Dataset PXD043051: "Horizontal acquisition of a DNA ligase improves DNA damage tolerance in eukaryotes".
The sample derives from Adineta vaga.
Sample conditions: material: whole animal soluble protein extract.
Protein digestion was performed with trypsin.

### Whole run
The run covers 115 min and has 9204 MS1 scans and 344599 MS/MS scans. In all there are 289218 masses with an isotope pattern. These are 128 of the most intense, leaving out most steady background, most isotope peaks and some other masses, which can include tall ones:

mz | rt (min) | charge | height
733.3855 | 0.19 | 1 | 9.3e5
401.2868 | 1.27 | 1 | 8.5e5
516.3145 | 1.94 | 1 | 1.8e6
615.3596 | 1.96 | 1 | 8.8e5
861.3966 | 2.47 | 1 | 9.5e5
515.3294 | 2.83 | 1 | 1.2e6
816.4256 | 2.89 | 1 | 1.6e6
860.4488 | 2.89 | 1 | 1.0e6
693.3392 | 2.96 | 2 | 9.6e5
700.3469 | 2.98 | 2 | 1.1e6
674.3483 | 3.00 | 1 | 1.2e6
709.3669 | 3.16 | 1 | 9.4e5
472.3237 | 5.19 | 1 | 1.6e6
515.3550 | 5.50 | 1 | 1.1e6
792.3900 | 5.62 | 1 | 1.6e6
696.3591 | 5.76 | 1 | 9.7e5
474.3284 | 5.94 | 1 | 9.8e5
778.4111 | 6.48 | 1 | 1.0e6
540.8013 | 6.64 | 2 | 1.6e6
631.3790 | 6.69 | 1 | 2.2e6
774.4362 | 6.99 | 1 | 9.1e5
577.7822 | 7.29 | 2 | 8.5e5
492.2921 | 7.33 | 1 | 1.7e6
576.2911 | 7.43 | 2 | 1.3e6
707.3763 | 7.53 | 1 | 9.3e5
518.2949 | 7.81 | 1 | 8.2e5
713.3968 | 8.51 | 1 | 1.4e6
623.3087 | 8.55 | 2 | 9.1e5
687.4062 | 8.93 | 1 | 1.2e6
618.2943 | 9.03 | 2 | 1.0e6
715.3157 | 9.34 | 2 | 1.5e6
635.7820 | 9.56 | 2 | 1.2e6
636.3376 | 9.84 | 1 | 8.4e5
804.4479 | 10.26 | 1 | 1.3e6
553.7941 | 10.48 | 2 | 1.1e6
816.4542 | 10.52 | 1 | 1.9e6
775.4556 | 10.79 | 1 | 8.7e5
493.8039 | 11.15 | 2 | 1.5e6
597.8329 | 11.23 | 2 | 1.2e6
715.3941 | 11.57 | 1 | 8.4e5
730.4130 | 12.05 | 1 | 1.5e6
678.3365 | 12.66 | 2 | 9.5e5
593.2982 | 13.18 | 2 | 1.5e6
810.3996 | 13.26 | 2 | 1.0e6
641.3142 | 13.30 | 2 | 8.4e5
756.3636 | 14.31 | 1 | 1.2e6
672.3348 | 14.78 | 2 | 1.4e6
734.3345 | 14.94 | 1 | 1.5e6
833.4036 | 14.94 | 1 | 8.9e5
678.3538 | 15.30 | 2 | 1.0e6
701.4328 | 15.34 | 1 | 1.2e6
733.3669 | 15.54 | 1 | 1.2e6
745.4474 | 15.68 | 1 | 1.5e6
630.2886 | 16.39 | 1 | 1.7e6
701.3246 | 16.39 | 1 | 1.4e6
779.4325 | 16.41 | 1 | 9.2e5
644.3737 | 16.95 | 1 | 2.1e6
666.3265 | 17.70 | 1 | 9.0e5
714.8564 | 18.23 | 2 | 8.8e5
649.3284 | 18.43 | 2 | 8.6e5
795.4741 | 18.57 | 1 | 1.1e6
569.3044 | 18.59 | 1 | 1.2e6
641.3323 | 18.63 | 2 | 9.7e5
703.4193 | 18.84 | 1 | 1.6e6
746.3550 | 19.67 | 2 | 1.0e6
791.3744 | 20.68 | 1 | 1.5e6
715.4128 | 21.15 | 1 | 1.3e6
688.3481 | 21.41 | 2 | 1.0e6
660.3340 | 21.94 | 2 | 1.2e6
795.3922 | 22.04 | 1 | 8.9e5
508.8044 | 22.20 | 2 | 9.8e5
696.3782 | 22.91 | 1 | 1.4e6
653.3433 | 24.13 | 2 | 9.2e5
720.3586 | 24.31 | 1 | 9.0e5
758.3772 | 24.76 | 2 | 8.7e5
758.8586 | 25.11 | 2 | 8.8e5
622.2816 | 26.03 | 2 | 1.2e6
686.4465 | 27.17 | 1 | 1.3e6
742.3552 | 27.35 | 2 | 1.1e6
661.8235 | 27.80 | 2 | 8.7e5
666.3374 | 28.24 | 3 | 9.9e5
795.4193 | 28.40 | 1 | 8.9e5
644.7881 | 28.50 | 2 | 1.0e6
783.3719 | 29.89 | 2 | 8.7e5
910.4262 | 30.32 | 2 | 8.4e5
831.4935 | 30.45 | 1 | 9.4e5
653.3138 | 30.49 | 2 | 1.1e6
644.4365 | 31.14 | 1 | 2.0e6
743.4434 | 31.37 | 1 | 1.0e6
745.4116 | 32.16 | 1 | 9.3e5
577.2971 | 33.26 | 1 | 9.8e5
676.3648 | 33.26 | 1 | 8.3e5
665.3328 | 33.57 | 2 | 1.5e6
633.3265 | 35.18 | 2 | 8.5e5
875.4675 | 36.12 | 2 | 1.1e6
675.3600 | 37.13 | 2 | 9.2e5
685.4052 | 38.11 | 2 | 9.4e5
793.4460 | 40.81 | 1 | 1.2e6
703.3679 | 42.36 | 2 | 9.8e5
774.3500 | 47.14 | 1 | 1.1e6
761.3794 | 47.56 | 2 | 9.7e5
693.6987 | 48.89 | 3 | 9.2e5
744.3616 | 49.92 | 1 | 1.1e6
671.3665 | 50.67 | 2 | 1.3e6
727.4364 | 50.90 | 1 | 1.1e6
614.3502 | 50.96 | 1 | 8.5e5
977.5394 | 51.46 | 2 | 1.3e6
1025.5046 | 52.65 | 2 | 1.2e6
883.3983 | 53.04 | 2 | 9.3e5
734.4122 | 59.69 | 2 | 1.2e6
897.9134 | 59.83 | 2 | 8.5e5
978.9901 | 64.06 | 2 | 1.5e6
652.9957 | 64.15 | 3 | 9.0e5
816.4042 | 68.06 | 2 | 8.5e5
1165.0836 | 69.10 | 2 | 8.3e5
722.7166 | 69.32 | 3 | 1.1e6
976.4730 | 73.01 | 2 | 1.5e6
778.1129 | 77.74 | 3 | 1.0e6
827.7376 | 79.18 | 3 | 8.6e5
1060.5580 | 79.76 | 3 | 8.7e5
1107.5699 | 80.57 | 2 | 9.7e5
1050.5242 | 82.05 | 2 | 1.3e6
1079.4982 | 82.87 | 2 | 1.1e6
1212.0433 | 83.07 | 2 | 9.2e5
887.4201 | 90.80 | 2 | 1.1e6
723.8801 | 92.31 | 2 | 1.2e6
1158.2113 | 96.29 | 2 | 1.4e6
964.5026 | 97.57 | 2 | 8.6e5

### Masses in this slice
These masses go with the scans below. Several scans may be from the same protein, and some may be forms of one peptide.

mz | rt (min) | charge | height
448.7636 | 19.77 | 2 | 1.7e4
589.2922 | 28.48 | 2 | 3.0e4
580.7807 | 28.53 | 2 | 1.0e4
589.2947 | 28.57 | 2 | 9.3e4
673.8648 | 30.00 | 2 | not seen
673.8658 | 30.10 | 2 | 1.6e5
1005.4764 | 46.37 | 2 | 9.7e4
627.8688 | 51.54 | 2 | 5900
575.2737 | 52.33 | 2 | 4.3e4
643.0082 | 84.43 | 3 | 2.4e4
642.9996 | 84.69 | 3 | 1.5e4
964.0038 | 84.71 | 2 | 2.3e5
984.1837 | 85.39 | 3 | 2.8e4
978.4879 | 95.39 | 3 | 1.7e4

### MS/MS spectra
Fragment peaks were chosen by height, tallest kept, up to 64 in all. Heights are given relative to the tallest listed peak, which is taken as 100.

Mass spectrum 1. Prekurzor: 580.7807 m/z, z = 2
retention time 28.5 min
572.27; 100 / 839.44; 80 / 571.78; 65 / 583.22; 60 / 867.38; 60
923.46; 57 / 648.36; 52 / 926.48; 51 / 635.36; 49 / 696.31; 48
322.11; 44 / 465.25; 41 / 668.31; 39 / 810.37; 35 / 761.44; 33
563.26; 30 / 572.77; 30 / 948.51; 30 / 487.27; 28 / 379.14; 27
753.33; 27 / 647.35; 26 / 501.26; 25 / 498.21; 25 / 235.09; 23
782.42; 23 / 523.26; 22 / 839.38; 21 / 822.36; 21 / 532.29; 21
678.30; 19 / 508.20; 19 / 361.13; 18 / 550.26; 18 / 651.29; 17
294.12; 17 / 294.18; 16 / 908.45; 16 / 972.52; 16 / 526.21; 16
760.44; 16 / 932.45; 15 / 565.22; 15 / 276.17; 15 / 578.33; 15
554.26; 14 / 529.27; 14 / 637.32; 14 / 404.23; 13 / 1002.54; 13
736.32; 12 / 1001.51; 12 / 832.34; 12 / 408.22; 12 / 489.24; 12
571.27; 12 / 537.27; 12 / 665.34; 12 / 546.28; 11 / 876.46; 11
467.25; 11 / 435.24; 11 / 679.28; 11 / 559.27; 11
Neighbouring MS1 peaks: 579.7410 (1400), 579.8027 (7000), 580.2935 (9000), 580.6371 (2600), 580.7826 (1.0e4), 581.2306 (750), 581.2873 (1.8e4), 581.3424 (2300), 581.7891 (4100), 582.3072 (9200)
Ranked matches:
- N(-nh3)HSGFGIGNFK | 0.75
- none of these | 0.25
Ion assignments: 235.09 [b2] | 276.17 [y2-H2O] | 294.12 [a3] | 294.18 [y2] | 322.11 [b3] | 361.13 [b4-H2O] | 379.14 [b4] | 408.22 [y3] | 465.25 [y4] | 498.21 [a5] | 508.20 [b5-H2O] | 523.26 [y10-H2O²⁺] | 526.21 [b5] | 565.22 [b6-H2O] | 571.78 [precursor-H2O²⁺] | 572.27 [precursor-NH3²⁺] | 578.33 [y5] | 583.22 [b6] | 635.36 [y6] | 668.31 [a7] | 678.30 [b7-H2O] | 679.28 [b7-NH3] | 696.31 [b7] | 753.33 [b8] | 782.42 [y7] | 839.38 [a9] | 839.44 [y8] | 867.38 [b9] | 908.45 [y9-H2O] | 926.48 [y9]

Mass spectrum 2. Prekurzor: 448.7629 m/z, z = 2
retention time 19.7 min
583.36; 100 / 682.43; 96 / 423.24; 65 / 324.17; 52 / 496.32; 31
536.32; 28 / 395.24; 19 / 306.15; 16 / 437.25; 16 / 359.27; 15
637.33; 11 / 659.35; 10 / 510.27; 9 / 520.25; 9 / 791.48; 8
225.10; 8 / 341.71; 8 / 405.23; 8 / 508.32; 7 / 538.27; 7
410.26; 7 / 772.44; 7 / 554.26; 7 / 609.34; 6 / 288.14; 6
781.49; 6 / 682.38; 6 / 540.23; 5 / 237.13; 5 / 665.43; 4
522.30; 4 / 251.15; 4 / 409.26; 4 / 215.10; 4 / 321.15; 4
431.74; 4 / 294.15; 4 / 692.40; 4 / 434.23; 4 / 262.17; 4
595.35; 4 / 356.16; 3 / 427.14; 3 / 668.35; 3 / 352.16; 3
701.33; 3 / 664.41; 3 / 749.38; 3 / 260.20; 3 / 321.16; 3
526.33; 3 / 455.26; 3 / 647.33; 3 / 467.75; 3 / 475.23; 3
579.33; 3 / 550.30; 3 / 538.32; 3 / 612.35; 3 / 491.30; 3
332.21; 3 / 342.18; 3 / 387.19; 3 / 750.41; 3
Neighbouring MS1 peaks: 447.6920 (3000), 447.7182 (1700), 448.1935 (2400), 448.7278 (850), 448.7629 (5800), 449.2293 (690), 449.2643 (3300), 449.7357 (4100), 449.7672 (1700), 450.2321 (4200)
Ranked matches:
- DVVSHVIK | 0.99
Ion assignments: 215.10 [b2] | 225.10 [internal SH] | 260.20 [y2] | 306.15 [internal VSH-H2O] | 324.17 [internal VSH] | 341.71 [y6²⁺] | 359.27 [y3] | 423.24 [internal VVSH] | 437.25 [internal SHVI] | 496.32 [y4] | 510.27 [a5] | 520.25 [b5-H2O] | 538.27 [b5] | 583.36 [y5] | 609.34 [a6] | 637.33 [b6] | 664.41 [y6-H2O] | 682.43 [y6] | 750.41 [b7] | 781.49 [y7]

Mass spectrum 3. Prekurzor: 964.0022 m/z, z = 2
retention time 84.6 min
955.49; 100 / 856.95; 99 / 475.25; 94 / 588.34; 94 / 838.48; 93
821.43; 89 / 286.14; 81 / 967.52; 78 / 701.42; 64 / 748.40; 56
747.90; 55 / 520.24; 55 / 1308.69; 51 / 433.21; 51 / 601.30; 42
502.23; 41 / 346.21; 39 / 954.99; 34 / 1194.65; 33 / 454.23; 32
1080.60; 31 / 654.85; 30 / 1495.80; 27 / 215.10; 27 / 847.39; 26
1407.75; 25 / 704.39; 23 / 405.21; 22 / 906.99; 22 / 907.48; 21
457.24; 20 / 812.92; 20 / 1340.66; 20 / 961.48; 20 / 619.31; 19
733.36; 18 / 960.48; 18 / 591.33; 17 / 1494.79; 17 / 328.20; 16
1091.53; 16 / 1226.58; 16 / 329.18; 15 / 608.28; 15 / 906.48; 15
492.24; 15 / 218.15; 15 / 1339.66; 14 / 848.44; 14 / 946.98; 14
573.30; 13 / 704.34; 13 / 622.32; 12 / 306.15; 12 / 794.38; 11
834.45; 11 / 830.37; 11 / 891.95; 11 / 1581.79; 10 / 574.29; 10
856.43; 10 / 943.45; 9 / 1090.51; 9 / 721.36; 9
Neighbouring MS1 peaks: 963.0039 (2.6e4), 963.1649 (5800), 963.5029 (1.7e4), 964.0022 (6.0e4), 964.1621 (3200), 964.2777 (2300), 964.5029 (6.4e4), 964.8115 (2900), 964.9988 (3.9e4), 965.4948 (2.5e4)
Ranked matches: no confident match

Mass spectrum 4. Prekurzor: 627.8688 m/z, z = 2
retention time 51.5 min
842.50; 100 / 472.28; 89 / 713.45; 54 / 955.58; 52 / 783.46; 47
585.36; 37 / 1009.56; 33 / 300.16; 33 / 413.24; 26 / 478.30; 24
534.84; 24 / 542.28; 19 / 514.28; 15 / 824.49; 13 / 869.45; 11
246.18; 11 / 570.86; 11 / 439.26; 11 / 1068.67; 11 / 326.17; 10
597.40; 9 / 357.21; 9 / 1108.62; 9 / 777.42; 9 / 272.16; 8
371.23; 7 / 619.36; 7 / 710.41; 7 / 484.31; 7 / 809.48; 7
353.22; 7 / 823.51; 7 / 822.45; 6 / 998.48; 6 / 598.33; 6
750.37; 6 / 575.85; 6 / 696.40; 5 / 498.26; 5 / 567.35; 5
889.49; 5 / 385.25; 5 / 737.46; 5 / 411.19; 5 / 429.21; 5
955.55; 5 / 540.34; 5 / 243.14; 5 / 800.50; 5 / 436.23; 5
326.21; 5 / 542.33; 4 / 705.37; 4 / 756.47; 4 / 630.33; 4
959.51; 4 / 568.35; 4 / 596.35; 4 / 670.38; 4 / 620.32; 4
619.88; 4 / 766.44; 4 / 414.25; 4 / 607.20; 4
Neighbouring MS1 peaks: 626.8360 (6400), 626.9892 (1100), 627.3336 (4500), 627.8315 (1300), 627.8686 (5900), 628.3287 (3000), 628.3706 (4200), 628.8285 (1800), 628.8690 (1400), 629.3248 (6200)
Ranked matches:
- DALLEKLPEVK | 0.99
Ion assignments: 246.18 [y2] | 272.16 [a3] | 300.16 [b3] | 326.17 [internal PEV] | 353.22 [internal LEK-H2O] | 357.21 [y3-H2O] | 371.23 [internal LEK] | 385.25 [a4] | 413.24 [b4] | 439.26 [internal LPEV] | 472.28 [y4] | 478.30 [y8²⁺] | 534.84 [y9²⁺] | 542.28 [b5] | 567.35 [y5-H2O] | 585.36 [y5] | 619.36 [precursor-NH3²⁺] | 670.38 [b6] | 713.45 [y6] | 766.44 [b7-NH3] | 783.46 [b7] | 824.49 [y7-H2O] | 842.50 [y7] | 955.58 [y8] | 1009.56 [b9] | 1068.67 [y9] | 1108.62 [b10]

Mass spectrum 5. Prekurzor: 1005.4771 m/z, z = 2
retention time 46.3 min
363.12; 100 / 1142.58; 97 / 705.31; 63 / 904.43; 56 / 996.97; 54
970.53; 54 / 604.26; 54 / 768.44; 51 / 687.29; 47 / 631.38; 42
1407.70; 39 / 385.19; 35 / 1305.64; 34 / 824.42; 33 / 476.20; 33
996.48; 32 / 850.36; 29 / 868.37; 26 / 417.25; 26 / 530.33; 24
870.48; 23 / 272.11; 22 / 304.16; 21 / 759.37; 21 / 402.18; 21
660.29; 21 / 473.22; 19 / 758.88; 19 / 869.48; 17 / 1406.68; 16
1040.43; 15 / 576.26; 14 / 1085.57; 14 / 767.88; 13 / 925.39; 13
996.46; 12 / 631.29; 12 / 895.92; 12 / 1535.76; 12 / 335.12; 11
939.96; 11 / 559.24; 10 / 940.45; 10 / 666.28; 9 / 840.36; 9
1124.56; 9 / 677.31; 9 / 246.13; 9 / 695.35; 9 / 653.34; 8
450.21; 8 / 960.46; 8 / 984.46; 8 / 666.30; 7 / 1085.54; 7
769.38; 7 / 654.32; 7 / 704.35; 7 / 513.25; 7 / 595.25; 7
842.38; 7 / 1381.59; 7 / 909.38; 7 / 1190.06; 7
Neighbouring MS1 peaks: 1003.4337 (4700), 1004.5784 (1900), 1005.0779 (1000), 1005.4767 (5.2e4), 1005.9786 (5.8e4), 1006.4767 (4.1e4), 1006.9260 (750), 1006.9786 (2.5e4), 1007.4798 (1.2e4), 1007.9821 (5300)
Ranked matches:
- MAC(pam)VQTYGDTTHTLIER | 0.75
- none of these | 0.25
Ion assignments: 304.16 [y2] | 402.18 [internal C(pam)VQ] | 417.25 [y3] | 473.22 [internal AC(pam)VQ] | 476.20 [b4] | 530.33 [y4] | 576.26 [a5] | 604.26 [b5] | 631.38 [y5] | 653.34 [y11²⁺] | 677.31 [a6] | 687.29 [b6-H2O] | 695.35 [y12-NH3²⁺] | 705.31 [b6] | 758.88 [y13-H2O²⁺] | 759.37 [y13-NH3²⁺] | 767.88 [y13²⁺] | 768.44 [y6] | 850.36 [b7-H2O] | 868.37 [b7] | 869.48 [y7] | 895.92 [y15-NH3²⁺] | 904.43 [y15²⁺] | 925.39 [b8] | 939.96 [y16²⁺] | 970.53 [y8] | 996.48 [precursor-H2O²⁺] | 996.97 [precursor-NH3²⁺] | 1040.43 [b9] | 1085.57 [y9] | 1124.56 [y10-H2O] | 1142.58 [y10] | 1305.64 [y11] | 1406.68 [y12]

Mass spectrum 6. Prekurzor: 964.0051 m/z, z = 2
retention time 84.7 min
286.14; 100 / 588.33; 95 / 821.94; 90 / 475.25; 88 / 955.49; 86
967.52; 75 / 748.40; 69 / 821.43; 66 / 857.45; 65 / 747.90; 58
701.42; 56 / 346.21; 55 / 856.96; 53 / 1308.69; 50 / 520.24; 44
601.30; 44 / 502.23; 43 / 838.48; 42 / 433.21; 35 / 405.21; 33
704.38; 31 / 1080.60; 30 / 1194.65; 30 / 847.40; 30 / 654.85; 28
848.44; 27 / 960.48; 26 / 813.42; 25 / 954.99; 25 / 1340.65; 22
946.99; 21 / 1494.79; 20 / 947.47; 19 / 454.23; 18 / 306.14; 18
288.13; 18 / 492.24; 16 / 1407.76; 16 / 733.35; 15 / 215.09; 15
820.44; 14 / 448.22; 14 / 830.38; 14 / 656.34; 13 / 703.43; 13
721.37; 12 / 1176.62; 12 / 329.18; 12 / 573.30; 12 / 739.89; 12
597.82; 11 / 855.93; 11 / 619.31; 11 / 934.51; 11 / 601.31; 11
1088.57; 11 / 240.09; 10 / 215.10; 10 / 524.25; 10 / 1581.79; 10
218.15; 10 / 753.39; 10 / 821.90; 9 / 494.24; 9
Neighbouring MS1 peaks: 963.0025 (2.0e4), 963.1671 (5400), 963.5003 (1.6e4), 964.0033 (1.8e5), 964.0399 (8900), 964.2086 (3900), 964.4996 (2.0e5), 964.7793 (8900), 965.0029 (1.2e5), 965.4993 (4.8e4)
Ranked matches:
- DVAFSVNNIEHIVE(me)QAK | 0.45
- none of these | 0.55
Ion assignments: 215.10 [b2] | 218.15 [y2] | 286.14 [b3] | 288.13 [internal AFS-H2O] | 306.14 [internal AFS] | 329.18 [y3-NH3] | 346.21 [y3] | 405.21 [a4] | 433.21 [b4] | 448.22 [internal FSVN] | 475.25 [y8-H2O²⁺] | 494.24 [internal NIEH] | 502.23 [b5-H2O] | 520.24 [b5] | 588.33 [y5] | 597.82 [y10²⁺] | 601.30 [b6-H2O] | 619.31 [b6] | 654.85 [y11²⁺] | 701.42 [y6] | 704.38 [y12²⁺] | 733.35 [b7] | 747.90 [y13²⁺] | 748.40 [y13²⁺ M+1] | 821.43 [y14²⁺] | 821.94 [y14²⁺ M+1] | 830.38 [b8-NH3] | 838.48 [y7] | 847.40 [b8] | 848.44 [y15-NH3²⁺] | 856.96 [y15²⁺] | 857.45 [y15²⁺ M+1] | 954.99 [precursor-H2O²⁺] | 955.49 [precursor-NH3²⁺] | 960.48 [b9] | 967.52 [y8] | 1080.60 [y9] | 1176.62 [y10-H2O] | 1194.65 [y10] | 1308.69 [y11] | 1407.76 [y12] | 1494.79 [y13] | 1581.79 [b14]

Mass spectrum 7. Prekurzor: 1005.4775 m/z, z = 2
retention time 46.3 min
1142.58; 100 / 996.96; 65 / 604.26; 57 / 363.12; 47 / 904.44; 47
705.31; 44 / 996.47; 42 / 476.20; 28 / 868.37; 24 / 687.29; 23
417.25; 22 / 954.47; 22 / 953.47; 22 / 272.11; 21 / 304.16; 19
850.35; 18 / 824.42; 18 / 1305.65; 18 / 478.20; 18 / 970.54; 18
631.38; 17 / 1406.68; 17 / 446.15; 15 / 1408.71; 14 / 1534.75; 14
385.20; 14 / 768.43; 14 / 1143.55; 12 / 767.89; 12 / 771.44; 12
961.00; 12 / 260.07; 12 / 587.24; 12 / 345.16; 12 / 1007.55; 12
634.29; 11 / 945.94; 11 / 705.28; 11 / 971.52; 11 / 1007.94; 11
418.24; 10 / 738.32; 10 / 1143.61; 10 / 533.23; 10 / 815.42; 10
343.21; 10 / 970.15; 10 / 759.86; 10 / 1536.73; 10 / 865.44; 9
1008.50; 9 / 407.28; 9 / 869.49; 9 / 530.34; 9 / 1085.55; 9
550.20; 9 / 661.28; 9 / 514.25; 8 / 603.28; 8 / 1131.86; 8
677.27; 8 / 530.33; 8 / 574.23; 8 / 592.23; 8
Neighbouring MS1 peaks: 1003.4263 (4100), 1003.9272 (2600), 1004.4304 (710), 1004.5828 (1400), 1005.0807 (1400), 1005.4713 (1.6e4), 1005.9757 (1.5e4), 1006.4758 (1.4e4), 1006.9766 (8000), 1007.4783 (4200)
Ranked matches:
- MAC(pam)VQTYGDTTHTLIER | 0.70
- none of these | 0.30
Ion assignments: 304.16 [y2] | 345.16 [internal AC(pam)V] | 417.25 [y3] | 476.20 [b4] | 530.33 [y4] | 587.24 [b5-NH3] | 604.26 [b5] | 631.38 [y5] | 687.29 [b6-H2O] | 705.31 [b6] | 767.89 [y13²⁺] | 768.43 [y6] | 850.35 [b7-H2O] | 868.37 [b7] | 869.49 [y7] | 904.44 [y15²⁺] | 970.54 [y8] | 996.47 [precursor-H2O²⁺] | 996.96 [precursor-NH3²⁺] | 1085.55 [y9] | 1142.58 [y10] | 1305.65 [y11] | 1406.68 [y12] | 1534.75 [y13]

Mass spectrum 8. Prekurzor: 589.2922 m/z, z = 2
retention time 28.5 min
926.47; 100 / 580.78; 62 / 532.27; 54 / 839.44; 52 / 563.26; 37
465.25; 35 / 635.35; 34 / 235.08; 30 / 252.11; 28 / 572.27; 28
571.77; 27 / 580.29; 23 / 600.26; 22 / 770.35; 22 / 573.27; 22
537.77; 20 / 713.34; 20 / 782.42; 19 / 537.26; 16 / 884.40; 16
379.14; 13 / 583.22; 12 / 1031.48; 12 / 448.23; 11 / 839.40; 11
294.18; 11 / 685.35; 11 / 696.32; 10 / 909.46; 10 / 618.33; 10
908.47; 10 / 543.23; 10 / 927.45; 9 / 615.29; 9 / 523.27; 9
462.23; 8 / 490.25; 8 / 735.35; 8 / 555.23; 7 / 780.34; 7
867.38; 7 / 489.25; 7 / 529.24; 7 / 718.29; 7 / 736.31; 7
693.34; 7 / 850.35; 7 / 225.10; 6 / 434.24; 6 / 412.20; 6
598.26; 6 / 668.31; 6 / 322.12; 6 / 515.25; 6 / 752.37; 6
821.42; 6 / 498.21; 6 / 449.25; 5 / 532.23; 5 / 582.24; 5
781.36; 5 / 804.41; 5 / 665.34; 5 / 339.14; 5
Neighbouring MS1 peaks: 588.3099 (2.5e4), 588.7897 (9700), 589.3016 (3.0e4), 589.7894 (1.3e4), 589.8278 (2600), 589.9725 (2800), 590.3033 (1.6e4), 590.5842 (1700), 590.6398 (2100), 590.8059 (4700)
Ranked matches:
- NHSGFGIGNFK | 0.99
Ion assignments: 225.10 [internal HS] | 235.08 [b2-NH3] | 252.11 [b2] | 294.18 [y2] | 322.12 [b3-NH3] | 339.14 [b3] | 448.23 [y4-NH3] | 465.25 [y4] | 523.27 [y10-H2O²⁺] | 532.27 [y10²⁺] | 543.23 [b5] | 580.29 [precursor-H2O²⁺] | 580.78 [precursor-NH3²⁺] | 582.24 [b6-H2O] | 583.22 [b6-NH3] | 600.26 [b6] | 618.33 [y6-NH3] | 635.35 [y6] | 685.35 [a7] | 696.32 [b7-NH3] | 713.34 [b7] | 770.35 [b8] | 782.42 [y7] | 839.44 [y8] | 867.38 [b9-NH3] | 884.40 [b9] | 908.47 [y9-H2O] | 909.46 [y9-NH3] | 926.47 [y9] | 1031.48 [b10]

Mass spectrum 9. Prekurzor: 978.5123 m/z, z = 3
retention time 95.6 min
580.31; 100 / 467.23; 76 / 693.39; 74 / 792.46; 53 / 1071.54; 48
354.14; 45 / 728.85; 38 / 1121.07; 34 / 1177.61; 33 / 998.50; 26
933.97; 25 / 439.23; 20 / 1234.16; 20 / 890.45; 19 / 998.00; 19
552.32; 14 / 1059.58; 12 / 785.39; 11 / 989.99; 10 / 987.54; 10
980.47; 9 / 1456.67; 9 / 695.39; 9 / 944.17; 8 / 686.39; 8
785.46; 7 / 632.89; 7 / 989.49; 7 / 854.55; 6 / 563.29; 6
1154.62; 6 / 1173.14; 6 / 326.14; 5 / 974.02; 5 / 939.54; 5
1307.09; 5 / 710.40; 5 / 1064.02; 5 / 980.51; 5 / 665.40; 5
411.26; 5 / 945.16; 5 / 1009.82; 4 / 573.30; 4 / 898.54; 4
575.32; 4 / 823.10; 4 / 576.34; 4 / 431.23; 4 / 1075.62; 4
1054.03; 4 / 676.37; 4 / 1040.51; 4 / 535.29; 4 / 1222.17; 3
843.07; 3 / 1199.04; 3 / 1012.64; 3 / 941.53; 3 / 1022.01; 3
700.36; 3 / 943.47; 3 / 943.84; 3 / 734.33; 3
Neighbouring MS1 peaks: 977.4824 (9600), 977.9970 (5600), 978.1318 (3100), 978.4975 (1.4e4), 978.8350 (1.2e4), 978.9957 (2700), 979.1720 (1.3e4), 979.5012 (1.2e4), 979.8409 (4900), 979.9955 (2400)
Ranked matches:
- (pyro)-QNKIIIVFQSPLLPDNQEYGEHLVR | 0.90
Ion assignments: 411.26 [internal SPLL] | 710.40 [y6] | 728.85 [y12²⁺] | 785.39 [y13²⁺] | 890.45 [y15²⁺] | 933.97 [y16²⁺] | 989.49 [y17-NH3²⁺] | 989.99 [y17-NH3²⁺ M+1] | 998.00 [y17²⁺] | 998.50 [y17²⁺ M+1] | 1071.54 [y18²⁺] | 1121.07 [y19²⁺] | 1177.61 [y20²⁺] | 1234.16 [y21²⁺] | 1456.67 [y12]

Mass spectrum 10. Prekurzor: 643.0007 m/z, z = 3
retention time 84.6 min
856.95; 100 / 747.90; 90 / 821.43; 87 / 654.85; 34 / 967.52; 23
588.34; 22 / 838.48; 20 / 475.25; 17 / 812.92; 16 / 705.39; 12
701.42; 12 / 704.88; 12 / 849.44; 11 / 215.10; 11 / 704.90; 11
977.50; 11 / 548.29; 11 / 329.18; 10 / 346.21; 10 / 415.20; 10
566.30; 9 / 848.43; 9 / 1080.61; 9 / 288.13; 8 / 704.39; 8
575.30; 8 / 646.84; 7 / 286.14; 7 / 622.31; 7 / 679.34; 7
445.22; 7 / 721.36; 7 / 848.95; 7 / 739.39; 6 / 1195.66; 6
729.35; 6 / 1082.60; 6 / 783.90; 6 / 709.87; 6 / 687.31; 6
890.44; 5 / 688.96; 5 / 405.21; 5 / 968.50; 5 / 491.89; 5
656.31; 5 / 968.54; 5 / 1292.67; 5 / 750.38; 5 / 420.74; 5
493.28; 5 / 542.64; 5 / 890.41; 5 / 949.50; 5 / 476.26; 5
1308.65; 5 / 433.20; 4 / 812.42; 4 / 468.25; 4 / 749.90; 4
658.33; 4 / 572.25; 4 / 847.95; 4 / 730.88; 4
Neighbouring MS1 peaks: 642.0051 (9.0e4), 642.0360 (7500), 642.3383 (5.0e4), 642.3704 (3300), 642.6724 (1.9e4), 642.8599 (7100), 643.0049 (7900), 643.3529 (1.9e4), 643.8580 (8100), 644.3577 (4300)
Ranked matches:
- DVAFSVNNIEHIVE(me)QAK | 0.50
- none of these | 0.50
Ion assignments: 215.10 [b2] | 286.14 [b3] | 329.18 [y3-NH3] | 346.21 [y3] | 405.21 [a4] | 415.20 [b4-H2O] | 433.20 [b4] | 493.28 [internal IEHI] | 588.34 [y5] | 654.85 [y11²⁺] | 701.42 [y6] | 704.39 [y12²⁺] | 739.39 [y13-NH3²⁺] | 747.90 [y13²⁺] | 812.42 [y14-H2O²⁺] | 812.92 [y14-NH3²⁺] | 821.43 [y14²⁺] | 838.48 [y7] | 847.95 [y15-H2O²⁺] | 848.43 [y15-NH3²⁺] | 856.95 [y15²⁺] | 949.50 [y8-H2O] | 967.52 [y8] | 1080.61 [y9]

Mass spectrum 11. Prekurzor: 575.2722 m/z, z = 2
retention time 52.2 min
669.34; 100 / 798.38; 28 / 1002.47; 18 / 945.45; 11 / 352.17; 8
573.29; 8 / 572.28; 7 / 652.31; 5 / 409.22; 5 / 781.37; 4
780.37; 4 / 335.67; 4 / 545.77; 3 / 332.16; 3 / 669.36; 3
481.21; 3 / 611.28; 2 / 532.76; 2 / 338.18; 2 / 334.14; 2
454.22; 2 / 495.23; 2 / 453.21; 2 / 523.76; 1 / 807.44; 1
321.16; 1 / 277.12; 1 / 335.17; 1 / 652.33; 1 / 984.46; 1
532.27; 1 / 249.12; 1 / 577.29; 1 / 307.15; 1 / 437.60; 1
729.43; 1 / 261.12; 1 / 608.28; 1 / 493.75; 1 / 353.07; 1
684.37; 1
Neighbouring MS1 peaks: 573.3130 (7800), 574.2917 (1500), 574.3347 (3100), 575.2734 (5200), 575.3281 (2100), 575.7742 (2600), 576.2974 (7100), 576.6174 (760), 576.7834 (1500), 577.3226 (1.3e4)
Ranked matches:
- FGFEPYAYR | 0.99
Ion assignments: 249.12 [internal FE-CO] | 261.12 [internal PY] | 277.12 [internal FE] | 321.16 [y2-NH3] | 332.16 [internal PYA] | 334.14 [internal GFE] | 335.17 [y5²⁺] | 338.18 [y2] | 352.17 [b3] | 409.22 [y3] | 453.21 [a4] | 481.21 [b4] | 572.28 [y4] | 652.31 [y5-NH3] | 669.34 [y5] | 780.37 [y6-H2O] | 798.38 [y6] | 945.45 [y7] | 984.46 [y8-H2O] | 1002.47 [y8]

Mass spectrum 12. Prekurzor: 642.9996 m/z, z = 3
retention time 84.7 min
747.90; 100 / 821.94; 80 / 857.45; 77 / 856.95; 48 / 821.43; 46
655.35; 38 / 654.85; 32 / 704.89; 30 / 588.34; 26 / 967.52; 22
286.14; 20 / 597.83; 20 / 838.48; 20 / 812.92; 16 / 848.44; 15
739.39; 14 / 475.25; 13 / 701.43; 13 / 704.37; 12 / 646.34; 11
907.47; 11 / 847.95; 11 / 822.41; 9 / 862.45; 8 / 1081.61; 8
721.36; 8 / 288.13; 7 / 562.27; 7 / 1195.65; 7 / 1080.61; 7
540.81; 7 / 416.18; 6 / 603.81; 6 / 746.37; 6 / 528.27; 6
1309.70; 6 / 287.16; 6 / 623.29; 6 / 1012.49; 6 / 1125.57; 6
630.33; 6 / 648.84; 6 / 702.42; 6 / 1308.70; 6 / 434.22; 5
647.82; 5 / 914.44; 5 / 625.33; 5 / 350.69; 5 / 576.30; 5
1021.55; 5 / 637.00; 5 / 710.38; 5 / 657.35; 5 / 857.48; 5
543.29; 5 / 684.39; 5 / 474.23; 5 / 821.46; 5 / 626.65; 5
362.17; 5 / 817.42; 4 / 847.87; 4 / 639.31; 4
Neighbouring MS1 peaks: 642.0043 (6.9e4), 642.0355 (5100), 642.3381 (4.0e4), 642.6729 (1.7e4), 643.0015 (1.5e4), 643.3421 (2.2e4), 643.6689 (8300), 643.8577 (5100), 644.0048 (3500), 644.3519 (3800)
Ranked matches:
- DVAFSVNNIEHIVE(me)QAK | 0.35
- none of these | 0.65
Ion assignments: 286.14 [b3] | 540.81 [y9²⁺] | 588.34 [y5] | 597.83 [y10²⁺] | 637.00 [precursor-H2O³⁺] | 646.34 [y11-NH3²⁺] | 654.85 [y11²⁺] | 655.35 [y11²⁺ M+1] | 684.39 [y6-NH3] | 701.43 [y6] | 704.37 [y12²⁺] | 739.39 [y13-NH3²⁺] | 747.90 [y13²⁺] | 812.92 [y14-NH3²⁺] | 821.43 [y14²⁺] | 821.46 [y7-NH3] | 821.94 [y14²⁺ M+1] | 838.48 [y7] | 847.95 [y15-H2O²⁺] | 848.44 [y15-NH3²⁺] | 856.95 [y15²⁺] | 857.45 [y15²⁺ M+1] | 967.52 [y8] | 1080.61 [y9] | 1081.61 [y9 M+1] | 1308.70 [y11] | 1309.70 [y11 M+1]

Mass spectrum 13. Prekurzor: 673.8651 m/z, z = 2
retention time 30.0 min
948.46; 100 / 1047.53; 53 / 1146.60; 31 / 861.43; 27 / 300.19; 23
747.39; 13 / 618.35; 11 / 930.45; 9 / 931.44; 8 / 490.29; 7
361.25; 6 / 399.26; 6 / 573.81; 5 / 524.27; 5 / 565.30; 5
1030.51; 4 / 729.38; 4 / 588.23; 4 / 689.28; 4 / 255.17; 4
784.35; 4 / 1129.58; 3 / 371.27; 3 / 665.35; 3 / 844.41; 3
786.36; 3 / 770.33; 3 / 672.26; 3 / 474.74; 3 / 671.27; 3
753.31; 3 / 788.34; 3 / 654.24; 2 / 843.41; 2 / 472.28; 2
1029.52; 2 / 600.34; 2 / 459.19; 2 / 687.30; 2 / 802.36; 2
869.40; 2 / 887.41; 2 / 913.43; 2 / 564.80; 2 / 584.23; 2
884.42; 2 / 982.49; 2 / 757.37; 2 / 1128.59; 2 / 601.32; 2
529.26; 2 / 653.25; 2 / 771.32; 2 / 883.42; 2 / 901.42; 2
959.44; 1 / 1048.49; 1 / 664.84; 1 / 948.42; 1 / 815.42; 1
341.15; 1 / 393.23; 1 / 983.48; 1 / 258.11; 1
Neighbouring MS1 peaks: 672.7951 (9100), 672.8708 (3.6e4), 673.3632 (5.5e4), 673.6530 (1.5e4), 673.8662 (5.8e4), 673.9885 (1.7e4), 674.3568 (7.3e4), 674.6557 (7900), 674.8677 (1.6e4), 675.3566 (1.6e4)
Ranked matches:
- SIVVSNEQETIK | 0.99
Ion assignments: 258.11 [internal EQ] | 300.19 [b3] | 361.25 [y3] | 371.27 [a4] | 399.26 [b4] | 459.19 [internal SNEQ] | 472.28 [y4-H2O] | 474.74 [y8²⁺] | 490.29 [y4] | 524.27 [y9²⁺] | 564.80 [y10-H2O²⁺] | 565.30 [y10-NH3²⁺] | 573.81 [y10²⁺] | 600.34 [b6] | 601.32 [y5-NH3] | 618.35 [y5] | 665.35 [precursor-NH3²⁺] | 729.38 [b7] | 747.39 [y6] | 843.41 [y7-H2O] | 844.41 [y7-NH3] | 861.43 [y7] | 930.45 [y8-H2O] | 931.44 [y8-NH3] | 948.46 [y8] | 1029.52 [y9-H2O] | 1030.51 [y9-NH3] | 1047.53 [y9] | 1128.59 [y10-H2O] | 1129.58 [y10-NH3] | 1146.60 [y10]

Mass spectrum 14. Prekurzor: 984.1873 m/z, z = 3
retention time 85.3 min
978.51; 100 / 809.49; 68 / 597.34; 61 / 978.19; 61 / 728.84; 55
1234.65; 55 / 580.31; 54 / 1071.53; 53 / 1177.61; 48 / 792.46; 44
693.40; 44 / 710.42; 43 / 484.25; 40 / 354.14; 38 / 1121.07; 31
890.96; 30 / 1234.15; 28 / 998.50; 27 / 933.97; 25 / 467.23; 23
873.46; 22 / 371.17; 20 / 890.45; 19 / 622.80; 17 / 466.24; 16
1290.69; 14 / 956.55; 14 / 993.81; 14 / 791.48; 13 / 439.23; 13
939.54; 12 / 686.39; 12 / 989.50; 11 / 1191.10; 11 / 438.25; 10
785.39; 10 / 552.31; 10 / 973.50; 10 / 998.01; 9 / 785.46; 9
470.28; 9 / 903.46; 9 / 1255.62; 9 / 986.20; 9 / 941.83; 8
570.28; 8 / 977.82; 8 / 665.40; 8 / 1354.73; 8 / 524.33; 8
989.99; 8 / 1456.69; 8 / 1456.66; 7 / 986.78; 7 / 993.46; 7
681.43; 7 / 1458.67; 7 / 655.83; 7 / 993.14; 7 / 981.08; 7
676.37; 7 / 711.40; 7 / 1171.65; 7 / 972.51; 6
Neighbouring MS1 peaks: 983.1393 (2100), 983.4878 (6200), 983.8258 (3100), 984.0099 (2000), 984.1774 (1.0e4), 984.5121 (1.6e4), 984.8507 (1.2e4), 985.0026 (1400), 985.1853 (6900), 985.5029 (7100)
Against scan 9, this peptide measures about 17.03 Da heavier. Recurring here: scan 9's y13²⁺, y15²⁺, y16²⁺, y17²⁺, y18²⁺, y19²⁺, y20²⁺ and y21²⁺.
Ranked matches:
- QNKIIIVFQSPLLPDNQEYGEHLVR | 0.90
Ion assignments: 470.28 [b8-NH3²⁺] | 524.33 [y4] | 622.80 [y10²⁺] | 728.84 [y12²⁺] | 785.39 [y13²⁺] | 873.46 [y7] | 890.45 [y15²⁺] | 933.97 [y16²⁺] | 978.19 [precursor-H2O³⁺] | 978.51 [precursor-NH3³⁺] | 989.50 [y17-NH3²⁺] | 998.01 [y17²⁺] | 1071.53 [y18²⁺] | 1121.07 [y19²⁺] | 1177.61 [y20²⁺] | 1234.15 [y21²⁺] | 1234.65 [y21²⁺ M+1] | 1290.69 [y22²⁺] | 1354.73 [y23²⁺] | 1456.69 [y12]

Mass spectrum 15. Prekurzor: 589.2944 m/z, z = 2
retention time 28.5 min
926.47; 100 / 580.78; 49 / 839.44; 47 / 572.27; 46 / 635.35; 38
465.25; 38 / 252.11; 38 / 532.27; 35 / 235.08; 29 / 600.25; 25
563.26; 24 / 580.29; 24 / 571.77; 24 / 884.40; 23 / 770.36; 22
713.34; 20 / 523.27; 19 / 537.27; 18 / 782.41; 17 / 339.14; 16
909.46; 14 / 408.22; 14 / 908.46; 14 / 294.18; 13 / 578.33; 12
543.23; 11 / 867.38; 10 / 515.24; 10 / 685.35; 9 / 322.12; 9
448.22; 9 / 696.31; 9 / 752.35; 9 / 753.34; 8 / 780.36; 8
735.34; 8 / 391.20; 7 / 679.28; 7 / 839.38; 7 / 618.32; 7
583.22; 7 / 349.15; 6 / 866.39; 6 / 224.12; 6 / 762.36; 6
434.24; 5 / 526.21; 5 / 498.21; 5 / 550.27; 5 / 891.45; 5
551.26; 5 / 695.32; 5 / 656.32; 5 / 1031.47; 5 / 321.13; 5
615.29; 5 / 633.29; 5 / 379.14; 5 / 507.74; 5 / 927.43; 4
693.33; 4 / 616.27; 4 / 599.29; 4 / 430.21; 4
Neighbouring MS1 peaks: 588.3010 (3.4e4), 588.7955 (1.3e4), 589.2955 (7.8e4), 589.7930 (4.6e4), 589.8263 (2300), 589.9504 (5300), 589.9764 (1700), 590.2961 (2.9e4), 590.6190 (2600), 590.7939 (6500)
The same precursor as scan 8 and at about the same time. The peaks in common include that scan's b9, b10, y2, y4, y6, y8, y9 and y10²⁺.
Ranked matches:
- NHSGFGIGNFK | 0.99
Ion assignments: 224.12 [a2] | 235.08 [b2-NH3] | 252.11 [b2] | 294.18 [y2] | 321.13 [b3-H2O] | 322.12 [b3-NH3] | 339.14 [b3] | 349.15 [internal SGFG] | 379.14 [b4-NH3] | 391.20 [y3-NH3] | 408.22 [y3] | 448.22 [y4-NH3] | 465.25 [y4] | 523.27 [y10-H2O²⁺] | 526.21 [b5-NH3] | 532.27 [y10²⁺] | 543.23 [b5] | 578.33 [y5] | 580.29 [precursor-H2O²⁺] | 580.78 [precursor-NH3²⁺] | 583.22 [b6-NH3] | 600.25 [b6] | 618.32 [y6-NH3] | 635.35 [y6] | 685.35 [a7] | 695.32 [b7-H2O] | 696.31 [b7-NH3] | 713.34 [b7] | 752.35 [b8-H2O] | 753.34 [b8-NH3] | 770.36 [b8] | 839.44 [y8] | 866.39 [b9-H2O] | 867.38 [b9-NH3] | 884.40 [b9] | 908.46 [y9-H2O] | 909.46 [y9-H2O M+1] | 926.47 [y9] | 1031.47 [b10]

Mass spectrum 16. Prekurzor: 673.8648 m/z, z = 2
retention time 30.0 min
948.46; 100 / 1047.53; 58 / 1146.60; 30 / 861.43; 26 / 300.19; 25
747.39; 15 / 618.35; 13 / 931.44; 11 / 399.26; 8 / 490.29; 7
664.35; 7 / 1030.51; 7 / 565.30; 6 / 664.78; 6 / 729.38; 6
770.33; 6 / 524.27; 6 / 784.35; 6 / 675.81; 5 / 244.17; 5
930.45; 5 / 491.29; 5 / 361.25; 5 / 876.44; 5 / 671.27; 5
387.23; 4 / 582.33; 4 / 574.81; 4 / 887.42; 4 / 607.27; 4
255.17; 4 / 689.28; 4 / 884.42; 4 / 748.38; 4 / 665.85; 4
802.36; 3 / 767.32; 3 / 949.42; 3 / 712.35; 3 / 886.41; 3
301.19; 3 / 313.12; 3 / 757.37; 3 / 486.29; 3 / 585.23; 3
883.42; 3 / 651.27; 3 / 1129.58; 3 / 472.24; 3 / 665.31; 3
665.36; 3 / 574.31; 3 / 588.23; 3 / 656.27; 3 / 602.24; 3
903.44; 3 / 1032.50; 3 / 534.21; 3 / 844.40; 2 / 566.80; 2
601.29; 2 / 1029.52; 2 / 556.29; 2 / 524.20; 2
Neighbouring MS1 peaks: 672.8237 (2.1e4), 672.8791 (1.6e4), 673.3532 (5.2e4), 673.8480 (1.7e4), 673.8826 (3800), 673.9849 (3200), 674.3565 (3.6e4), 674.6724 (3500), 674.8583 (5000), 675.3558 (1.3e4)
Same precursor as scan 13 and at about the same time. Shared peaks include scan 13's y4, y5, y6, y7, y8, y9, y9²⁺ and y10.
Ranked matches:
- SIVVSNEQETIK | 0.99
Ion assignments: 300.19 [b3] | 361.25 [y3] | 399.26 [b4] | 472.24 [internal QETI] | 486.29 [b5] | 490.29 [y4] | 524.27 [y9²⁺] | 565.30 [y10-NH3²⁺] | 582.33 [b6-H2O] | 618.35 [y5] | 712.35 [b7-NH3] | 729.38 [b7] | 747.39 [y6] | 844.40 [y7-NH3] | 861.43 [y7] | 930.45 [y8-H2O] | 931.44 [y8-NH3] | 948.46 [y8] | 1029.52 [y9-H2O] | 1030.51 [y9-NH3] | 1047.53 [y9] | 1129.58 [y10-NH3] | 1146.60 [y10]

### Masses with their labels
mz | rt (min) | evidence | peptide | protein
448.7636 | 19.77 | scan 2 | DVVSHVIK | 4-hydroxyphenylpyruvate dioxygenase (A0A819HJQ7)
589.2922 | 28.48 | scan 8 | NHSGFGIGNFK | a variant or close relative of 4-hydroxyphenylpyruvate dioxygenase (A0A819HJQ7)
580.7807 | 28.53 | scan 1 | N(-nh3)HSGFGIGNFK (uncertain) | a variant or close relative of 4-hydroxyphenylpyruvate dioxygenase (A0A819HJQ7), if the peptide is right
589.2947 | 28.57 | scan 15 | NHSGFGIGNFK | a variant or close relative of 4-hydroxyphenylpyruvate dioxygenase (A0A819HJQ7)
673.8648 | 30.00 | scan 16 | SIVVSNEQETIK | a variant or close relative of 4-hydroxyphenylpyruvate dioxygenase (A0A819HJQ7)
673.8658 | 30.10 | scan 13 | SIVVSNEQETIK | a variant or close relative of 4-hydroxyphenylpyruvate dioxygenase (A0A819HJQ7)
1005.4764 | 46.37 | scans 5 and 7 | MAC(pam)VQTYGDTTHTLIER (uncertain) | a variant or close relative of 4-hydroxyphenylpyruvate dioxygenase (A0A819HJQ7), if the peptide is right
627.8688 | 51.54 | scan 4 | DALLEKLPEVK | a variant or close relative of 4-hydroxyphenylpyruvate dioxygenase (A0A819HJQ7)
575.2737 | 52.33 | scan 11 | FGFEPYAYR | a variant or close relative of 4-hydroxyphenylpyruvate dioxygenase (A0A819HJQ7)
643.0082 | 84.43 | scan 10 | DVAFSVNNIEHIVE(me)QAK (only a guess) | a variant or close relative of 4-hydroxyphenylpyruvate dioxygenase (A0A819HJQ7), if the peptide is right
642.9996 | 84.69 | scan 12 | DVAFSVNNIEHIVE(me)QAK (only a guess) | a variant or close relative of 4-hydroxyphenylpyruvate dioxygenase (A0A819HJQ7), if the peptide is right
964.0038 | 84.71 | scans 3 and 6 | DVAFSVNNIEHIVE(me)QAK (only a guess) | a variant or close relative of 4-hydroxyphenylpyruvate dioxygenase (A0A819HJQ7), if the peptide is right
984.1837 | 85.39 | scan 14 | QNKIIIVFQSPLLPDNQEYGEHLVR | 4-hydroxyphenylpyruvate dioxygenase (A0A819HJQ7)
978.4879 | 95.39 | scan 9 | (pyro)-QNKIIIVFQSPLLPDNQEYGEHLVR | 4-hydroxyphenylpyruvate dioxygenase (A0A819HJQ7)

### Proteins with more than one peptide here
- Scans 2, 4, 8, 9, 11, 13, 14, 15 and 16: 6 peptides of 4-hydroxyphenylpyruvate dioxygenase (KXQ929_LOCUS22871, A0A819HJQ7, Adineta steineri) or of its close relatives. Scans 1, 5, 6, 7, 10 and 12 may belong here too.